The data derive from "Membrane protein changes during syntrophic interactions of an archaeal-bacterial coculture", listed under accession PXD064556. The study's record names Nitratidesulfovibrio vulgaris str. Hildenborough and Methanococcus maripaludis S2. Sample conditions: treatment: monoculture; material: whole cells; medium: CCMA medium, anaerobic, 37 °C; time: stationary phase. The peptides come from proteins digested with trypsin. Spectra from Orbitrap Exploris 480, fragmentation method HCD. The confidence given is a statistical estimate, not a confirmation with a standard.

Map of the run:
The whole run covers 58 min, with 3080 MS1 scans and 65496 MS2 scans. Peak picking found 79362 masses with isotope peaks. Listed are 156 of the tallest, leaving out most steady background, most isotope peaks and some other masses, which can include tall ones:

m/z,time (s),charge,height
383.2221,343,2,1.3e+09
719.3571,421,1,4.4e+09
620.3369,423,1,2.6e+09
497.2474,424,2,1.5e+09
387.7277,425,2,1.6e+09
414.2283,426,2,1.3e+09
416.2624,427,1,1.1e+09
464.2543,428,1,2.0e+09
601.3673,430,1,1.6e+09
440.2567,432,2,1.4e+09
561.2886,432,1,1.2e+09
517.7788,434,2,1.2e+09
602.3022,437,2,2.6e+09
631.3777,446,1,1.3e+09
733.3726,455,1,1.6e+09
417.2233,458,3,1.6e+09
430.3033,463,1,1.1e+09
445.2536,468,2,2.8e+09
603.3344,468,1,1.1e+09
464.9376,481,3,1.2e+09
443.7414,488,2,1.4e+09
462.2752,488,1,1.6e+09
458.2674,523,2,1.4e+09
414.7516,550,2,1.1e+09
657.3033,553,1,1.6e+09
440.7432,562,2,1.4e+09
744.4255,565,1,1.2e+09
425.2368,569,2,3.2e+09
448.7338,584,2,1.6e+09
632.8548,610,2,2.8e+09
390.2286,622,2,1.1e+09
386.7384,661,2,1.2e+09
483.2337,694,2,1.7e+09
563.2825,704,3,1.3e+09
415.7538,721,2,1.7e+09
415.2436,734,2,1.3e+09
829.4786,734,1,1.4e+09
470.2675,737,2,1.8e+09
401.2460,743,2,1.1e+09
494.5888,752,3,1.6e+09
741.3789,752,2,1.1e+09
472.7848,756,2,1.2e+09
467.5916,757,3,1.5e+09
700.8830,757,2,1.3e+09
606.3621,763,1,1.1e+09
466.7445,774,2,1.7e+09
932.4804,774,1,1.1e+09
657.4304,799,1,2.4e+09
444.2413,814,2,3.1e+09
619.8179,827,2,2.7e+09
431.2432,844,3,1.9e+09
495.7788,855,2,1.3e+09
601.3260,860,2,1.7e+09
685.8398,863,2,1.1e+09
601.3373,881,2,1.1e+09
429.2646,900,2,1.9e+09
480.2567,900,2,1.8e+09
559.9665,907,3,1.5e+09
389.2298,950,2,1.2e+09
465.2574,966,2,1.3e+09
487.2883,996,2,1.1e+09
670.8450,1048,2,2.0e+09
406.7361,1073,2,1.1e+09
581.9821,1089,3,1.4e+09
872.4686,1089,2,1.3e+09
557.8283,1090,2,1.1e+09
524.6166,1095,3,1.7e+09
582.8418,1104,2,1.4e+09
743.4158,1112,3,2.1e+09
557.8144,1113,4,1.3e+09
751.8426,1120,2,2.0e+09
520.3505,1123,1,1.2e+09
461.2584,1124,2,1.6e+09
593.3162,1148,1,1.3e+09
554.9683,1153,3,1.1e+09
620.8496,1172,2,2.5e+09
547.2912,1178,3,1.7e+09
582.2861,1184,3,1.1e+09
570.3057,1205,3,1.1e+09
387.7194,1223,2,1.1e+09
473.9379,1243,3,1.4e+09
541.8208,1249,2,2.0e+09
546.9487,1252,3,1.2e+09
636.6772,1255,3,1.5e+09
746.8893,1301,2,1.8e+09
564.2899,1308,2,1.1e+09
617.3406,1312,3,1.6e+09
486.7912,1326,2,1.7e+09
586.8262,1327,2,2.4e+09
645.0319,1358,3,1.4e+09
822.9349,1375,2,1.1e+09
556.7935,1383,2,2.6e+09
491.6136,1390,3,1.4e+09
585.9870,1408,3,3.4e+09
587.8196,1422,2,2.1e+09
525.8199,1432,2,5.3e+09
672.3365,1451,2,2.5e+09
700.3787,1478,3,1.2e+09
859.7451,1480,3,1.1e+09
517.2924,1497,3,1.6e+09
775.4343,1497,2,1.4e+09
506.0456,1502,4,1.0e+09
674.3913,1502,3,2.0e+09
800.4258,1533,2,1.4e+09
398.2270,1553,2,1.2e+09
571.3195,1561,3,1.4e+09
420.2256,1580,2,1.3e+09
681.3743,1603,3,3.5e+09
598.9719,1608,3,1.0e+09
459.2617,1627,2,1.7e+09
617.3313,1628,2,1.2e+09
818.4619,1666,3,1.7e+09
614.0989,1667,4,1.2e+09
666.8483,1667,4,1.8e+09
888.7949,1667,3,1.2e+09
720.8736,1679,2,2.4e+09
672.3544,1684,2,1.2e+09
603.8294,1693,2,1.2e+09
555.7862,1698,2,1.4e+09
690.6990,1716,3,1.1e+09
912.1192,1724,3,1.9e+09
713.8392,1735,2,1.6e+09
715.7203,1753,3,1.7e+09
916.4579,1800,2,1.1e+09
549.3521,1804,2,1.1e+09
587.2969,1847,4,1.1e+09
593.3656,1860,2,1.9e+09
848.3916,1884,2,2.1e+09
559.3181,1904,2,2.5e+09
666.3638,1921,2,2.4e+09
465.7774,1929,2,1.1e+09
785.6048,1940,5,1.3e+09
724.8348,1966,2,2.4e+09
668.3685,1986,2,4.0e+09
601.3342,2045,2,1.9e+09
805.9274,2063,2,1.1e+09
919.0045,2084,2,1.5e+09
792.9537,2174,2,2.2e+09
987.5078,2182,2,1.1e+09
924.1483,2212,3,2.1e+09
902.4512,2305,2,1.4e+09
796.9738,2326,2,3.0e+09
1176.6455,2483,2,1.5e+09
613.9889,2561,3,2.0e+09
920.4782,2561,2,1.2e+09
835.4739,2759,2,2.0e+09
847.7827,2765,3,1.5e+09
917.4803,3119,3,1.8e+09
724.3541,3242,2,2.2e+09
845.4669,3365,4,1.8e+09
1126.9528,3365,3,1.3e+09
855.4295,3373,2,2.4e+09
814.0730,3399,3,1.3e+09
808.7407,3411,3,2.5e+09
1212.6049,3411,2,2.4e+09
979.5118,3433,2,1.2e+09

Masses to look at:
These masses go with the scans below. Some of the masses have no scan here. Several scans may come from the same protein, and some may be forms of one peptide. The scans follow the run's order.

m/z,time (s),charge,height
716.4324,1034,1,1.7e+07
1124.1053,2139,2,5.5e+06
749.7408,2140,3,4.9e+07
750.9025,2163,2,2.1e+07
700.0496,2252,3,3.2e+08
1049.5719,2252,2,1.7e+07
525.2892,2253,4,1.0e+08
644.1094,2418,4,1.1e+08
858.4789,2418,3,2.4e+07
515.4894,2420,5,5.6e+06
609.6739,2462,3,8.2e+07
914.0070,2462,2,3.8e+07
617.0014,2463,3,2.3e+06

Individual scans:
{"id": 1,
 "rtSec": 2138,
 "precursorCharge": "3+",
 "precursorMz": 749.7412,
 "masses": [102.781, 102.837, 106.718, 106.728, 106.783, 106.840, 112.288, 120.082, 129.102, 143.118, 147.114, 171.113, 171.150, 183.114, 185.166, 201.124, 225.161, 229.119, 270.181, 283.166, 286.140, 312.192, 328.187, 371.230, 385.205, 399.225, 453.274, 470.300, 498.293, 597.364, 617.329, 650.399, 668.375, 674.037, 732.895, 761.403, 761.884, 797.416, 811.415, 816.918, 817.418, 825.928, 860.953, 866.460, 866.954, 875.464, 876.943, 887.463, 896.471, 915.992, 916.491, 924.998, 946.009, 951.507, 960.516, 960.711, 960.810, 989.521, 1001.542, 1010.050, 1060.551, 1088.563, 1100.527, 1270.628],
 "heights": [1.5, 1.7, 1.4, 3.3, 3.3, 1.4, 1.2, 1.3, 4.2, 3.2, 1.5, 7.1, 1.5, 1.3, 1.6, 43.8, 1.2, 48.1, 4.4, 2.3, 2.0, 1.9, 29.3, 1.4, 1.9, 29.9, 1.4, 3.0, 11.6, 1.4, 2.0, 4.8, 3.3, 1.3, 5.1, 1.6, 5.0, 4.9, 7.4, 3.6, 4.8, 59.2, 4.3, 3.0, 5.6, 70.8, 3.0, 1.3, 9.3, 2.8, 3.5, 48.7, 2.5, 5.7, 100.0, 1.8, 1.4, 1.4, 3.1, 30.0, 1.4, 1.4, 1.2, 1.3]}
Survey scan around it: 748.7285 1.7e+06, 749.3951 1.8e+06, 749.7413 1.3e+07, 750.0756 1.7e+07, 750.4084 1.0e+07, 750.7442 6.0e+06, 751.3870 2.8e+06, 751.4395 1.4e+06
Putative peptide: DLVAVVGEEALTERDRSFLK, 99%
Source protein: A-type ATP synthase subunit B (atpB, Q6LYE6)
Labelled peaks: 120.082 = imm F; 129.102 = y1-H2O; 143.118 = internal VA-CO; 147.114 = y1; 171.113 = internal VA; 201.124 = a2; 229.119 = b2; 270.181 = internal VAV; 286.140 = internal VGE; 328.187 = b3; 371.230 = a4; 399.225 = b4; 470.300 = a5; 498.293 = b5; 597.364 = b6; 650.399 = y5; 668.375 = y11++; 732.895 = y12++; 797.416 = y13++; 816.918 = y14-H2O++; 817.418 = y14-NH3++; 825.928 = y14++; 866.460 = y15-H2O++; 866.954 = y15-NH3++; 875.464 = y15++; 915.992 = y16-H2O++; 916.491 = y16-NH3++; 924.998 = y16++; 951.507 = y17-H2O++; 960.516 = y17++; 1001.542 = y18-NH3++; 1010.050 = y18++

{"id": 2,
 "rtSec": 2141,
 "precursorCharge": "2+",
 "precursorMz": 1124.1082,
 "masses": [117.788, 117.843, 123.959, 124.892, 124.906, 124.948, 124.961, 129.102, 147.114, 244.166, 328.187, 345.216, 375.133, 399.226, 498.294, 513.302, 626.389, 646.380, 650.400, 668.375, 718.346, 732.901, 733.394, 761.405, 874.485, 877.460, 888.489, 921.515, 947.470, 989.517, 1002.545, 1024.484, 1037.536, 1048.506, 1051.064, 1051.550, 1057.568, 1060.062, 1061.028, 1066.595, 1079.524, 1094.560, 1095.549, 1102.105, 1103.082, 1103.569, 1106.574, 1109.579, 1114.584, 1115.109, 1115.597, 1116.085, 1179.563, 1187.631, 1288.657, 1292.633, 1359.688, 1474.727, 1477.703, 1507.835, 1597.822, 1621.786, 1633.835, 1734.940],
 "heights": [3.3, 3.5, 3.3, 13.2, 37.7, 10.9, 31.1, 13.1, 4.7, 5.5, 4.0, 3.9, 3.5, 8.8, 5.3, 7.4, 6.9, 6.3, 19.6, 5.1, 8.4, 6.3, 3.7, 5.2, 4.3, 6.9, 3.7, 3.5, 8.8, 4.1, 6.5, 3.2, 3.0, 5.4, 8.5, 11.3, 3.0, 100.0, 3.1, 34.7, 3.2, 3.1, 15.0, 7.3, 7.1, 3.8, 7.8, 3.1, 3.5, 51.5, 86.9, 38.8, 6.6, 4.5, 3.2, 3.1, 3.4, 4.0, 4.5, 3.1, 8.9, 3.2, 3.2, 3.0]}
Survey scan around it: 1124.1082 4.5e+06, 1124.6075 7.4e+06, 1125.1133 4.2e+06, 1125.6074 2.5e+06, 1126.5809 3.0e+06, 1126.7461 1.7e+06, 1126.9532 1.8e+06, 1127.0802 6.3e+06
Same neutral mass as scan 1, at another charge and at about the same time. Recurring here: that scan's b3, b4, b5, y1, y5, y11++ and y12++.
Putative peptide: DLVAVVGEEALTERDRSFLK, 99%
Source protein: A-type ATP synthase subunit B (atpB, Q6LYE6)
Labelled peaks: 129.102 = y1-H2O; 147.114 = y1; 328.187 = b3; 399.226 = b4; 498.294 = b5; 650.400 = y5; 668.375 = y11++; 732.901 = y12++; 733.394 = b14-NH3++; 877.460 = b16++; 1051.064 = b19++; 1066.595 = y19++; 1115.109 = precursor-H2O++; 1115.597 = precursor-NH3++; 1597.822 = b15; 1633.835 = y14-NH3

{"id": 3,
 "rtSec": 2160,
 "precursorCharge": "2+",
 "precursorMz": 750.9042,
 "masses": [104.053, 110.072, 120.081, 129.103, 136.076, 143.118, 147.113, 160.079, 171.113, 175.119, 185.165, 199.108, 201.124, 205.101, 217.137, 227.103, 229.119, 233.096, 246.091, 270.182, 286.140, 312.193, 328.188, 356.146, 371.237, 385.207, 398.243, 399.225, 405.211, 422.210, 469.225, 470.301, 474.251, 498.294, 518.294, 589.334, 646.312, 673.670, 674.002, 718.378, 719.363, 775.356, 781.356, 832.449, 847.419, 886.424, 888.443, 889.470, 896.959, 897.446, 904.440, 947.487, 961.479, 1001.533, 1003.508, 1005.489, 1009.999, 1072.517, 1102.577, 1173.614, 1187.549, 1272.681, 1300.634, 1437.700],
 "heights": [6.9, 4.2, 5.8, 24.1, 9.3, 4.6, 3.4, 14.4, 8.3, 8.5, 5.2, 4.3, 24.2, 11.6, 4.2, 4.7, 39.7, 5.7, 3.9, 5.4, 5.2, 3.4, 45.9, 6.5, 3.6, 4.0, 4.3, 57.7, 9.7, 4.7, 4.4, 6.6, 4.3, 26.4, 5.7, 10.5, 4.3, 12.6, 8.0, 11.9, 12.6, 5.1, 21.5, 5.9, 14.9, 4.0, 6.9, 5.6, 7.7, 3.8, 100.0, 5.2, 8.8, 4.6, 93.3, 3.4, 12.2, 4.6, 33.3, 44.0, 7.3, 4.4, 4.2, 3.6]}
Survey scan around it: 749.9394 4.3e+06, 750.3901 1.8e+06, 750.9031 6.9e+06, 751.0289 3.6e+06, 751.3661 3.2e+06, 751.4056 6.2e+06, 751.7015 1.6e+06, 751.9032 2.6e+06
Relative to scan 1, this peptide measures about 746.41 Da lighter. Shared peaks include that scan's b2, b3, b4 and b5.
Putative peptide: DLVAVVGEEALTER, 99%
Source protein: A-type ATP synthase subunit B (atpB, Q6LYE6)
Labelled peaks: 143.118 = internal VA-CO; 171.113 = internal VA; 175.119 = y1; 201.124 = a2; 229.119 = b2; 270.182 = internal VAV; 286.140 = internal VGE; 328.188 = b3; 385.207 = internal VVGE; 399.225 = b4; 405.211 = y3; 470.301 = a5; 498.294 = b5; 518.294 = y4; 589.334 = y5; 718.378 = y6; 847.419 = y7; 886.424 = y8-H2O; 904.440 = y8; 1003.508 = y9; 1102.577 = y10; 1173.614 = y11; 1272.681 = y12
Probably co-isolated: MTPEEILHIDYKPFDMSGK, charge 3, m/z 751.03; its peaks: 147.113 = y1; 233.096 = b2; 422.210 = y4; 781.356 = y7; 1072.517 = y9; 1187.549 = y10; 1300.634 = y11

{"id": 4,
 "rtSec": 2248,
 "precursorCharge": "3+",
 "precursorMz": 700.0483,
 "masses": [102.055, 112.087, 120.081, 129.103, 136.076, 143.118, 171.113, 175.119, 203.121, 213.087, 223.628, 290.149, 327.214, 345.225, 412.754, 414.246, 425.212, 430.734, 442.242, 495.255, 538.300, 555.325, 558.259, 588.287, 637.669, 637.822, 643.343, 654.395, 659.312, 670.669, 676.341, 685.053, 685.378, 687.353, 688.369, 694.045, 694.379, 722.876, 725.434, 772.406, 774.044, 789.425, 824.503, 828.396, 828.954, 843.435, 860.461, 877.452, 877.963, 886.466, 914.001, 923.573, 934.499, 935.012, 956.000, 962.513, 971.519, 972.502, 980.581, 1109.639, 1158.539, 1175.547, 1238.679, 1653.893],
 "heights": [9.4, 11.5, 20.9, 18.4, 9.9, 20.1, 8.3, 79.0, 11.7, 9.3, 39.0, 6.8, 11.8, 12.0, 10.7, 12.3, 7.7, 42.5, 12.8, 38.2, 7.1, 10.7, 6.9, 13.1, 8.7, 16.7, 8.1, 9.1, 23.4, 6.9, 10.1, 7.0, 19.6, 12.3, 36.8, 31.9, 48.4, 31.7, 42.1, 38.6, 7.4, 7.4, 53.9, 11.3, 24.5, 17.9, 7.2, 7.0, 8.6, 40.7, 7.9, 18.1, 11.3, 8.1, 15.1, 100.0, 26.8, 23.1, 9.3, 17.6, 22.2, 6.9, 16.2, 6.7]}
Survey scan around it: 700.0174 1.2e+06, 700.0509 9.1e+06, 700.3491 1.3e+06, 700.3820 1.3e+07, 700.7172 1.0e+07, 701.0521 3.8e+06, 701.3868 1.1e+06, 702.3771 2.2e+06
Putative peptide: GLRDLVAVVGEEALTERDR, 99%
Source protein: A-type ATP synthase subunit B (atpB, Q6LYE6)
Labelled peaks: 102.055 = imm E; 112.087 = imm R-NH3; 143.118 = a2; 171.113 = b2; 175.119 = y1; 223.628 = y3++; 290.149 = y2; 327.214 = b3; 412.754 = b8++; 414.246 = a4; 425.212 = b4-NH3; 430.734 = y7++; 442.242 = b4; 495.255 = y8++; 538.300 = b5-NH3; 555.325 = b5; 558.259 = y4-NH3; 588.287 = y10++; 637.822 = y11++; 643.343 = y17+++; 654.395 = b6; 659.312 = y5-NH3; 676.341 = y5; 687.353 = y12++; 694.045 = precursor-H2O+++; 694.379 = precursor-NH3+++; 722.876 = y13++; 725.434 = b7; 772.406 = y14++; 789.425 = y6; 824.503 = b8; 828.954 = y15++; 843.435 = y7-NH3; 860.461 = y7; 877.452 = y16-H2O++; 886.466 = y16++; 923.573 = b9; 956.000 = y17-NH3++; 962.513 = b18++; 1109.639 = b11; 1158.539 = y10-NH3; 1238.679 = b12

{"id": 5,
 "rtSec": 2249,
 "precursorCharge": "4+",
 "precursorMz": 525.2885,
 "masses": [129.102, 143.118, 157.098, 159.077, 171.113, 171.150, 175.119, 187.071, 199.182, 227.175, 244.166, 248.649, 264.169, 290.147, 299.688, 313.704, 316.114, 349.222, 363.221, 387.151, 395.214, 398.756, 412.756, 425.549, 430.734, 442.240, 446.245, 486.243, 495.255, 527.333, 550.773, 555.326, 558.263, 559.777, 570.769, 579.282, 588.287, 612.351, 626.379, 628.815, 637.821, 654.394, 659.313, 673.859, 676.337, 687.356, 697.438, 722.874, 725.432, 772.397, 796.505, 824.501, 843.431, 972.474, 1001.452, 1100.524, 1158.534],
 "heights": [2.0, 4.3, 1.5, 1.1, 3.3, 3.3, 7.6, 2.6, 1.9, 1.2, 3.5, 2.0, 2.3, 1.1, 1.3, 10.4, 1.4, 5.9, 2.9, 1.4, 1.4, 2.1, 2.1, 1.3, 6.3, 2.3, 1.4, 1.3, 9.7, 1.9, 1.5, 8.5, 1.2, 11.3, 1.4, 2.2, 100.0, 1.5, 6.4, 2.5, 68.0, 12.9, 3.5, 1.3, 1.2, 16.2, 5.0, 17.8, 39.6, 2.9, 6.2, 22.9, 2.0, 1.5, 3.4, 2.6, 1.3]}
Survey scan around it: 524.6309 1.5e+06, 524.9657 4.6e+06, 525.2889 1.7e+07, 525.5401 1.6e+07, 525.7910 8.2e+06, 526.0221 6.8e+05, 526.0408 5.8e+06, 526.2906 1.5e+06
The same neutral mass as scan 4, at another charge and at about the same time. Recurring here: scan 4's y2, y5, y7++, y8++, y10++, y11++, y12++ and y13++.
Putative peptide: GLRDLVAVVGEEALTERDR, 99%
Source protein: A-type ATP synthase subunit B (atpB, Q6LYE6)
Labelled peaks: 129.102 = internal VG-CO; 143.118 = a2; 157.098 = internal VG; 159.077 = internal GE-CO; 171.113 = b2; 175.119 = y1; 187.071 = internal GE; 290.147 = y2; 316.114 = internal GEE; 363.221 = b7++; 387.151 = internal GEEA; 395.214 = y6++; 412.756 = b8++; 425.549 = y11+++; 430.734 = y7++; 442.240 = b4; 446.245 = y3; 495.255 = y8++; 527.333 = a5; 550.773 = y9-H2O++; 555.326 = b5; 558.263 = y4-NH3; 559.777 = y9++; 579.282 = y10-H2O++; 588.287 = y10++; 628.815 = y11-H2O++; 637.821 = y11++; 654.394 = b6; 659.313 = y5-NH3; 676.337 = y5; 687.356 = y12++; 697.438 = a7; 722.874 = y13++; 725.432 = b7; 796.505 = a8; 824.501 = b8; 843.431 = y7-NH3; 972.474 = y8-NH3; 1158.534 = y10-NH3

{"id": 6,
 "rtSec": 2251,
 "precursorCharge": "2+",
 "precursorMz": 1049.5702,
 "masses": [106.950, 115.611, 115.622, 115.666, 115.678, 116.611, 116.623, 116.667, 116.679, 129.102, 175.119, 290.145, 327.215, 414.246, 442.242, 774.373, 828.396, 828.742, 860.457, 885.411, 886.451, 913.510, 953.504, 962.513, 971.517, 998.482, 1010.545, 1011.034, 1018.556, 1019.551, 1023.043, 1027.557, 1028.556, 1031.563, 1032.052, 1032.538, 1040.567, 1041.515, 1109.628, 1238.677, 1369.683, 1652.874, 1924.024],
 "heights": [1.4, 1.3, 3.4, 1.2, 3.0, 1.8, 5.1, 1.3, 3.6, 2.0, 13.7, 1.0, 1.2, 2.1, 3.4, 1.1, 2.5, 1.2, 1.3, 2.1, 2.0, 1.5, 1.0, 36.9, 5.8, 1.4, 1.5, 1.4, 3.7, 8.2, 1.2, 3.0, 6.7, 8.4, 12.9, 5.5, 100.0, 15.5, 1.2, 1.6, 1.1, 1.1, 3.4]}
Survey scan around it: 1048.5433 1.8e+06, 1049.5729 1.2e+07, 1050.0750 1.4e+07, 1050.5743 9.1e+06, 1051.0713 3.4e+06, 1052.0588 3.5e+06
The same neutral mass as scan 5, in a different charge state and at about the same time. Shared peaks include scan 5's b4, y1 and y2.
Putative peptide: GLRDLVAVVGEEALTERDR, 90%
Source protein: A-type ATP synthase subunit B (atpB, Q6LYE6)
Labelled peaks: 175.119 = y1; 290.145 = y2; 327.215 = b3; 414.246 = a4; 442.242 = b4; 860.457 = y7; 886.451 = y16++; 953.504 = b18-H2O++; 962.513 = b18++; 1040.567 = precursor-H2O++; 1109.628 = b11; 1238.677 = b12; 1652.874 = b16; 1924.024 = b18

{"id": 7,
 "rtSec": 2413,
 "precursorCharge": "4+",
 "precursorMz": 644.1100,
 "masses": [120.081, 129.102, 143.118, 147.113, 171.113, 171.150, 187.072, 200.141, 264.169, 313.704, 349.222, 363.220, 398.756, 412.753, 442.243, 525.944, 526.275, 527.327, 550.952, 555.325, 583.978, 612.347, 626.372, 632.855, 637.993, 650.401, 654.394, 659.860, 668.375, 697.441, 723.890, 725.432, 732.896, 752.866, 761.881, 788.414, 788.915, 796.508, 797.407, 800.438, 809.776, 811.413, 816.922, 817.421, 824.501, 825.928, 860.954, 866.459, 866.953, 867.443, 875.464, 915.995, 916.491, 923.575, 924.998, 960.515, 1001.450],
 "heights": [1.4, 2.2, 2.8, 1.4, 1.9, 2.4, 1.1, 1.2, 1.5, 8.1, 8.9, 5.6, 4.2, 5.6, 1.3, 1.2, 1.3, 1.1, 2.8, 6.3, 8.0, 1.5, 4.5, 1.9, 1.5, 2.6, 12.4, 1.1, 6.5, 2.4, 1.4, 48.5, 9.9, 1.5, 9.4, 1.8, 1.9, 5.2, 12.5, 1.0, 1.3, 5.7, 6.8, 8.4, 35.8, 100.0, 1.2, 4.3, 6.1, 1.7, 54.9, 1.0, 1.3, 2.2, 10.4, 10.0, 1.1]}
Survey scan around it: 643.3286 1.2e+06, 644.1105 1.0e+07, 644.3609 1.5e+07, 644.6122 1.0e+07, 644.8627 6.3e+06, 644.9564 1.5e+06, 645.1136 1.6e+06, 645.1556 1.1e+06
Against scan 2, the neutral mass is about 326.21 Da heavier. The peaks in common include scan 2's y1, y5, y11++ and y12++. Moved by the same mass: scan 2's b3 to 654.394 (b6 here), b4 to 725.432 (b7 here), b5 to 824.501 (b8 here).
Putative peptide: GLRDLVAVVGEEALTERDRSFLK, 99%
Source protein: A-type ATP synthase subunit B (atpB, Q6LYE6)
Labelled peaks: 120.081 = imm F; 129.102 = y1-H2O; 143.118 = a2; 147.113 = y1; 171.113 = b2; 187.072 = internal GE; 363.220 = b7++; 412.753 = b8++; 442.243 = b4; 550.952 = y14+++; 555.325 = b5; 583.978 = y15+++; 632.855 = y10++; 650.401 = y5; 654.394 = b6; 659.860 = y11-NH3++; 668.375 = y11++; 697.441 = a7; 723.890 = y12-H2O++; 725.432 = b7; 732.896 = y12++; 788.414 = y13-H2O++; 788.915 = y13-H2O++ 13C; 796.508 = a8; 809.776 = b22+++; 816.922 = y14-H2O++; 817.421 = y14-NH3++; 824.501 = b8; 825.928 = y14++; 866.459 = y15-H2O++; 866.953 = y15-NH3++; 875.464 = y15++; 915.995 = y16-H2O++; 916.491 = y16-NH3++; 923.575 = b9; 924.998 = y16++; 960.515 = y17++

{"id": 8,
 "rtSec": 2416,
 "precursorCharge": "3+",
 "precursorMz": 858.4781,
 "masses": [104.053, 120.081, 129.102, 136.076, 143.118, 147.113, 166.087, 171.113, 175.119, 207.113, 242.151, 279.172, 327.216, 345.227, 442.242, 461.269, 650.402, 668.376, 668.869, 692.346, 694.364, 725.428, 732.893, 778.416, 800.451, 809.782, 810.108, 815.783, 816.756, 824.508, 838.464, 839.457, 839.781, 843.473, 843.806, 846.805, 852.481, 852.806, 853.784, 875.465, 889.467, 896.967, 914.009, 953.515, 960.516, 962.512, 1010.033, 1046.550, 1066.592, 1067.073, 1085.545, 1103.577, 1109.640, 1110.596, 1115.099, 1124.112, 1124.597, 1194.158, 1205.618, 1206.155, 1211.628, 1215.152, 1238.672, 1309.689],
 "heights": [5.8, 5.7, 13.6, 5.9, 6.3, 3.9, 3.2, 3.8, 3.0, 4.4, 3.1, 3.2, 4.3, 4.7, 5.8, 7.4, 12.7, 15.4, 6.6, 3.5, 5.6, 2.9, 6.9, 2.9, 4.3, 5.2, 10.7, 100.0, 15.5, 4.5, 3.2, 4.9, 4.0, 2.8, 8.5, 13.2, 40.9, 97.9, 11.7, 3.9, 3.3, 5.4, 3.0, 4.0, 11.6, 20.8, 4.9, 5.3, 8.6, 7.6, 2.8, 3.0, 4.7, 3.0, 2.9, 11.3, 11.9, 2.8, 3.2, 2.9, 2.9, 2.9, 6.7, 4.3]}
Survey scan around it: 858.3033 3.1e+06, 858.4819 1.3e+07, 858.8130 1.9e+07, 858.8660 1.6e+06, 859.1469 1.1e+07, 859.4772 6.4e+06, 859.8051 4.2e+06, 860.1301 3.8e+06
Same neutral mass as scan 7, at another charge and at about the same time. Shared peaks include scan 7's b7, b8, y1, y5, y11++, y12++, y15++ and y17++.
Putative peptide: GLRDLVAVVGEEALTERDRSFLK, 99%
Source protein: A-type ATP synthase subunit B (atpB, Q6LYE6)
Labelled peaks: 120.081 = imm F; 129.102 = y1-H2O; 143.118 = a2; 147.113 = y1; 171.113 = b2; 327.216 = b3; 442.242 = b4; 461.269 = y7++; 650.402 = y5; 668.376 = y11++; 725.428 = b7; 732.893 = y12++; 824.508 = b8; 852.481 = precursor-H2O+++; 852.806 = precursor-NH3+++; 875.465 = y15++; 953.515 = b18-H2O++; 960.516 = y17++; 962.512 = b18++; 1066.592 = y19++; 1109.640 = b11; 1115.099 = y20-H2O++; 1124.112 = y20++; 1238.672 = b12

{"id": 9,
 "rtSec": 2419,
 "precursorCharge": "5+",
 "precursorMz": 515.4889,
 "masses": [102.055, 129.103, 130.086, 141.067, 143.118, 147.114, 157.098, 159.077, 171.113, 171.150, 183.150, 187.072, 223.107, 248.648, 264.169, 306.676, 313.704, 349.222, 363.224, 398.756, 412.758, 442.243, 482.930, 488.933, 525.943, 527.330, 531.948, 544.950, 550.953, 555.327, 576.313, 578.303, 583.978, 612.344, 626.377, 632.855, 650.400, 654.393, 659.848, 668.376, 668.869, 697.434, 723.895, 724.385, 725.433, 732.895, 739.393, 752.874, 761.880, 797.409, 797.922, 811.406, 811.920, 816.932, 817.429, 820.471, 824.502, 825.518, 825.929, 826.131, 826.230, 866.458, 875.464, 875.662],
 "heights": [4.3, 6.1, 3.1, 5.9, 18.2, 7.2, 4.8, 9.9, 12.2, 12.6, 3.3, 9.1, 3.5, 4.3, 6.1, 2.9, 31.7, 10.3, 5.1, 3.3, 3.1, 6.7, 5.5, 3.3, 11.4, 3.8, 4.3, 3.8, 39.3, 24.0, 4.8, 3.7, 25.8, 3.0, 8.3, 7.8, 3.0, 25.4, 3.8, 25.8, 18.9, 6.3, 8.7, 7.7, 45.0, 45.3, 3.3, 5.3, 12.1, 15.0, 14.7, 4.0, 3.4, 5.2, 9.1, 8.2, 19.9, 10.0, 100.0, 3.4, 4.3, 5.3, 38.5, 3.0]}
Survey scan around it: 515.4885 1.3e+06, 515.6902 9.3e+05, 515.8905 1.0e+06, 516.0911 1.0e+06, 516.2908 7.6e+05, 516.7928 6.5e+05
Same neutral mass as scan 7, at another charge and at about the same time. The peaks in common include that scan's y5, y10++, y11++, y12++, y14++, y14+++, y15++ and y15+++.
Putative peptide: GLRDLVAVVGEEALTERDRSFLK, 99%
Source protein: A-type ATP synthase subunit B (atpB, Q6LYE6)
Labelled peaks: 102.055 = imm E; 129.103 = y1-H2O; 130.086 = y1-NH3; 143.118 = a2; 147.114 = y1; 157.098 = internal VG; 159.077 = internal GE-CO; 171.113 = b2; 187.072 = internal GE; 363.224 = b7++; 412.758 = b8++; 442.243 = b4; 488.933 = y12+++; 527.330 = a5; 531.948 = y13+++; 550.953 = y14+++; 555.327 = b5; 576.313 = y9++; 583.978 = y15+++; 632.855 = y10++; 650.400 = y5; 654.393 = b6; 668.376 = y11++; 697.434 = a7; 723.895 = y12-H2O++; 724.385 = y12-NH3++; 725.433 = b7; 732.895 = y12++; 824.502 = b8; 825.929 = y14++; 866.458 = y15-H2O++; 875.464 = y15++

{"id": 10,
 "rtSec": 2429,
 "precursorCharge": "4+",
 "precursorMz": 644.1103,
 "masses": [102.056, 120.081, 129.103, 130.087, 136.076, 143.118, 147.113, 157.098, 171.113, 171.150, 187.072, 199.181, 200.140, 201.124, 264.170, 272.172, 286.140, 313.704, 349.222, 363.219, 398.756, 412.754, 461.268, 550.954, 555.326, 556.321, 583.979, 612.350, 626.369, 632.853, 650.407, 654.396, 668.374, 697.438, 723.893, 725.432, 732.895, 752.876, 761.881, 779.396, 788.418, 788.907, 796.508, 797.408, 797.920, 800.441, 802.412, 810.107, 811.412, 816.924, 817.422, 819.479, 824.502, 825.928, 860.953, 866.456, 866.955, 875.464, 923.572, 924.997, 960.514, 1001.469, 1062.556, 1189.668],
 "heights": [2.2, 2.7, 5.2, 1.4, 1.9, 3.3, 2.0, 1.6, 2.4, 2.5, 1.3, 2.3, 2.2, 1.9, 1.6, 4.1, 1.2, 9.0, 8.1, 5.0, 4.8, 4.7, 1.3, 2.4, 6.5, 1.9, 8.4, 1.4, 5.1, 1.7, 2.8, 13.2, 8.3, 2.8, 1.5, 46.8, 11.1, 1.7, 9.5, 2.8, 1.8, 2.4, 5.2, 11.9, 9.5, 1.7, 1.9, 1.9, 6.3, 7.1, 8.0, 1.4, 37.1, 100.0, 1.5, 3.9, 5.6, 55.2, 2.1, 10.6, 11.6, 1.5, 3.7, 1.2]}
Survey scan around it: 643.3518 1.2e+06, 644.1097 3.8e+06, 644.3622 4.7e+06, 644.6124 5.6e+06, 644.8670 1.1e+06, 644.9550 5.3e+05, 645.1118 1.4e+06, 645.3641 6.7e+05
The same neutral mass as scan 8, at another charge and at about the same time. Recurring here: that scan's b8, y1, y5, y7++, y11++, y12++, y15++ and y17++.
Putative peptide: GLRDLVAVVGEEALTERDRSFLK, 99%
Source protein: A-type ATP synthase subunit B (atpB, Q6LYE6)
Labelled peaks: 102.056 = imm E; 120.081 = imm F; 129.103 = y1-H2O; 130.087 = y1-NH3; 143.118 = a2; 147.113 = y1; 157.098 = internal VG; 171.113 = b2; 187.072 = internal GE; 286.140 = internal VGE; 363.219 = b7++; 412.754 = b8++; 461.268 = y7++; 550.954 = y14+++; 555.326 = b5; 583.979 = y15+++; 632.853 = y10++; 650.407 = y5; 654.396 = b6; 668.374 = y11++; 697.438 = a7; 723.893 = y12-H2O++; 725.432 = b7; 732.895 = y12++; 788.418 = y13-H2O++; 788.907 = y13-NH3++; 796.508 = a8; 816.924 = y14-H2O++; 817.422 = y14-NH3++; 824.502 = b8; 825.928 = y14++; 866.456 = y15-H2O++; 866.955 = y15-NH3++; 875.464 = y15++; 923.572 = b9; 924.997 = y16++; 960.514 = y17++

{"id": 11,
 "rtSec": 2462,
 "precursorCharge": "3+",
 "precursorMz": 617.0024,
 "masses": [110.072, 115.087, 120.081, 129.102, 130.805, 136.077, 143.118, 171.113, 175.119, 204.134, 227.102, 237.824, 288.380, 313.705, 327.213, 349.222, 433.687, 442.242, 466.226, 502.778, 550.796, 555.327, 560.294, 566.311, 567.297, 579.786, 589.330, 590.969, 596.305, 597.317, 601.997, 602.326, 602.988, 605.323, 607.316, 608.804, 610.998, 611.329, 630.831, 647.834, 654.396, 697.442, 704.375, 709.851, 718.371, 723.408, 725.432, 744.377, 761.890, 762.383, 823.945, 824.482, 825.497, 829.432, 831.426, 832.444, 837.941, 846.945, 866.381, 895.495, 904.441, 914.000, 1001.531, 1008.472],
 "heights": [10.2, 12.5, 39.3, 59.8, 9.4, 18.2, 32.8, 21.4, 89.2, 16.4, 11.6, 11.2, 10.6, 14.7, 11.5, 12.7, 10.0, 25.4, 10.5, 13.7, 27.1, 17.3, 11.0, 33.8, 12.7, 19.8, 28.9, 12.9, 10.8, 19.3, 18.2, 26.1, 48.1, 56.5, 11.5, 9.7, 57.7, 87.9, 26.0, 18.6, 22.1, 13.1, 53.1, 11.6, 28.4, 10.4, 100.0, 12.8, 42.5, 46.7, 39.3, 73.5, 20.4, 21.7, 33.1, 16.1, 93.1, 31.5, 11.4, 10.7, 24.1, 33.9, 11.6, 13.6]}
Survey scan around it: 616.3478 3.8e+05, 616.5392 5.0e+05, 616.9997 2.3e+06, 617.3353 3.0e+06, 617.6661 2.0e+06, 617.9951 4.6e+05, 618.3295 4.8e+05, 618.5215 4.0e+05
Against scan 4, this peptide measures about 249.14 Da lighter. Recurring here: that scan's b2, b3, b4, b5, b6, b7 and y1. Moved by the same mass, divided by the ion's charge: that scan's b18++ to 837.941 (b16++ here), y14++ to 647.834 (y12++ here), y15++ to 704.375 (y13++ here), y16++ to 761.890 (y14++ here), y17+++ to 560.294 (y15+++ here).
Putative peptide: GLRDLVAVVGEEALTER, carrying a sodium ion in place of a proton (+21.982 Da) at an undetermined site, 90%
Source protein: A-type ATP synthase subunit B (atpB, Q6LYE6)
Labelled peaks: 143.118 = a2; 171.113 = b2; 175.119 = y1; 327.213 = b3; 442.242 = b4; 555.327 = b5; 560.294 = y15+++; 566.311 = b11++; 589.330 = y5; 610.998 = precursor-H2O+++; 611.329 = precursor-NH3+++; 630.831 = b12++; 647.834 = y12++; 654.396 = b6; 704.375 = y13++; 718.371 = y6; 725.432 = b7; 761.890 = y14++; 829.432 = b16-NH3++; 831.426 = y15-NH3++; 837.941 = b16++; 1008.472 = y9-NH3

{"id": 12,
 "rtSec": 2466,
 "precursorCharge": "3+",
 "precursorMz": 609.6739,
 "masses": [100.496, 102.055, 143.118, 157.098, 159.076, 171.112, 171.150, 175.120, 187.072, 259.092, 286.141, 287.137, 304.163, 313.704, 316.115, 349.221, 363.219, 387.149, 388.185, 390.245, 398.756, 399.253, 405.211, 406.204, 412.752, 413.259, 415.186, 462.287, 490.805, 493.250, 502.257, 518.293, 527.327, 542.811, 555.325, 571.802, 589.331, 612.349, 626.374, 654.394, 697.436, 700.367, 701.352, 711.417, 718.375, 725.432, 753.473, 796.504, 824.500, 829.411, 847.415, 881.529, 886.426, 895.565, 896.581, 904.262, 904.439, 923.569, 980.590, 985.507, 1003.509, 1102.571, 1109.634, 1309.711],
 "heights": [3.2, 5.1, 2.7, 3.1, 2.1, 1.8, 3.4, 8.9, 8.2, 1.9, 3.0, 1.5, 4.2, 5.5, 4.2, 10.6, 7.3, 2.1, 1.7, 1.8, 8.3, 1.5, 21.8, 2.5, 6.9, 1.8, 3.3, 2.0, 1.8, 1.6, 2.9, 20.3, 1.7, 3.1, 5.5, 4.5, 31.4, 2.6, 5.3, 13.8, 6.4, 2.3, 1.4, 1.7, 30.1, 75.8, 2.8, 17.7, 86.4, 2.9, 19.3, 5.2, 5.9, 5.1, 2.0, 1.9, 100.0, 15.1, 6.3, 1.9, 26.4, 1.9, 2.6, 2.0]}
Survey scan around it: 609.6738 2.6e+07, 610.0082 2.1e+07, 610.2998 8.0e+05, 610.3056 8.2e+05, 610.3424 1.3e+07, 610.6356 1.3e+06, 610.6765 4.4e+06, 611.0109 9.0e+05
Compared with scan 11, this peptide measures about 21.99 Da lighter. The peaks in common include that scan's b2, b5, b6, b7, y1, y5 and y6.
Putative peptide: GLRDLVAVVGEEALTER, 99%
Source protein: A-type ATP synthase subunit B (atpB, Q6LYE6)
Labelled peaks: 102.055 = imm E; 143.118 = a2; 157.098 = internal VG; 159.076 = internal GE-CO; 171.112 = b2; 175.120 = y1; 187.072 = internal GE; 259.092 = internal EE; 286.141 = internal VGE; 287.137 = y2-NH3; 304.163 = y2; 316.115 = internal GEE; 363.219 = b7++; 387.149 = internal GEEA; 388.185 = y3-NH3; 405.211 = y3; 412.752 = b8++; 415.186 = internal VGEE; 462.287 = b9++; 493.250 = y9-H2O++; 502.257 = y9++; 518.293 = y4; 527.327 = a5; 555.325 = b5; 589.331 = y5; 654.394 = b6; 697.436 = a7; 700.367 = y6-H2O; 701.352 = y6-NH3; 718.375 = y6; 725.432 = b7; 796.504 = a8; 824.500 = b8; 829.411 = y7-H2O; 847.415 = y7; 886.426 = y8-H2O; 904.439 = y8; 923.569 = b9; 980.590 = b10; 985.507 = y9-H2O; 1003.509 = y9; 1102.571 = y10; 1109.634 = b11; 1309.711 = b13

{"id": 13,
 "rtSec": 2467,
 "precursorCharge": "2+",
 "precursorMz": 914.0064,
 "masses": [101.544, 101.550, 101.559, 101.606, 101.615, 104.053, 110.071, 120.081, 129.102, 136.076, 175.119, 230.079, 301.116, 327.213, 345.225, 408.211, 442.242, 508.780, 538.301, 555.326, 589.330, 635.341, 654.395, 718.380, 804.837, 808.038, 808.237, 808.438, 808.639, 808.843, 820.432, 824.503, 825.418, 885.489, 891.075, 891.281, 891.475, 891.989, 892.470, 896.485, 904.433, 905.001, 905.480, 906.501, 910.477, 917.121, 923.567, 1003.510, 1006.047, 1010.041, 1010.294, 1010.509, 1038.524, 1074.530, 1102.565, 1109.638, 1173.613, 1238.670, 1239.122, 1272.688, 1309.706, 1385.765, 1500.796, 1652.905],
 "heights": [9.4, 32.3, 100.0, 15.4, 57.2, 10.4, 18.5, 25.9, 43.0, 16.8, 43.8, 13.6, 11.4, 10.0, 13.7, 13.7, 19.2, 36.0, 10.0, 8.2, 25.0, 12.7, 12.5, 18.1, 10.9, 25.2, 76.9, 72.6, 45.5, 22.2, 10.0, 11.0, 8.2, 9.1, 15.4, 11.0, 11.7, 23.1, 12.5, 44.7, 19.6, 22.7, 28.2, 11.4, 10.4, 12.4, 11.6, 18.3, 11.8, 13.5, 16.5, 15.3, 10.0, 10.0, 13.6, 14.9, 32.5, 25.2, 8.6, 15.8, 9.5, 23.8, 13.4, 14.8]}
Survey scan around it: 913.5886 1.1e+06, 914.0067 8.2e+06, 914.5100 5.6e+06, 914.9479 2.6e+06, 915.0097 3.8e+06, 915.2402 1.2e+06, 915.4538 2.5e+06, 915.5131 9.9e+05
Same neutral mass as scan 12, at another charge and at about the same time. Shared peaks include that scan's b11, b13, y1, y5, y6, y8, y9 and y10.
Putative peptide: GLRDLVAVVGEEALTER, 99%
Source protein: A-type ATP synthase subunit B (atpB, Q6LYE6)
Labelled peaks: 175.119 = y1; 327.213 = b3; 442.242 = b4; 538.301 = b5-NH3; 555.326 = b5; 589.330 = y5; 654.395 = b6; 718.380 = y6; 820.432 = y15-NH3++; 824.503 = b8; 885.489 = y16++; 904.433 = y8; 905.001 = precursor-H2O++; 905.480 = precursor-NH3++; 923.567 = b9; 1003.510 = y9; 1102.565 = y10; 1109.638 = b11; 1173.613 = y11; 1238.670 = b12; 1272.688 = y12; 1309.706 = b13; 1385.765 = y13; 1500.796 = y14; 1652.905 = b16

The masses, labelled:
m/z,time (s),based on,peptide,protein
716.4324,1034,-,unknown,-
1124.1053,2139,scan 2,DLVAVVGEEALTERDRSFLK,atpB
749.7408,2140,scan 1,DLVAVVGEEALTERDRSFLK,atpB
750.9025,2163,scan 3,DLVAVVGEEALTER,atpB
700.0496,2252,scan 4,GLRDLVAVVGEEALTERDR,atpB
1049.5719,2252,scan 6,GLRDLVAVVGEEALTERDR,atpB
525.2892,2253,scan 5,GLRDLVAVVGEEALTERDR,atpB
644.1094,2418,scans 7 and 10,GLRDLVAVVGEEALTERDRSFLK,atpB
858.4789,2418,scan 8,GLRDLVAVVGEEALTERDRSFLK,atpB
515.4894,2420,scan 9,GLRDLVAVVGEEALTERDRSFLK,atpB
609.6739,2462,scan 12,GLRDLVAVVGEEALTER,atpB
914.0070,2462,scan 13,GLRDLVAVVGEEALTER,atpB
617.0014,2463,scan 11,"GLRDLVAVVGEEALTER and a sodium ion in place of a proton (+21.982 Da), position not fixed by the fragments",atpB

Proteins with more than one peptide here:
- Scans 1, 2, 3, 4, 5, 6, 7, 8, 9, 10, 11, 12 and 13: 5 peptides of A-type ATP synthase subunit B (atpB, Q6LYE6). These scans cover residues 386-408 of its 462 residues.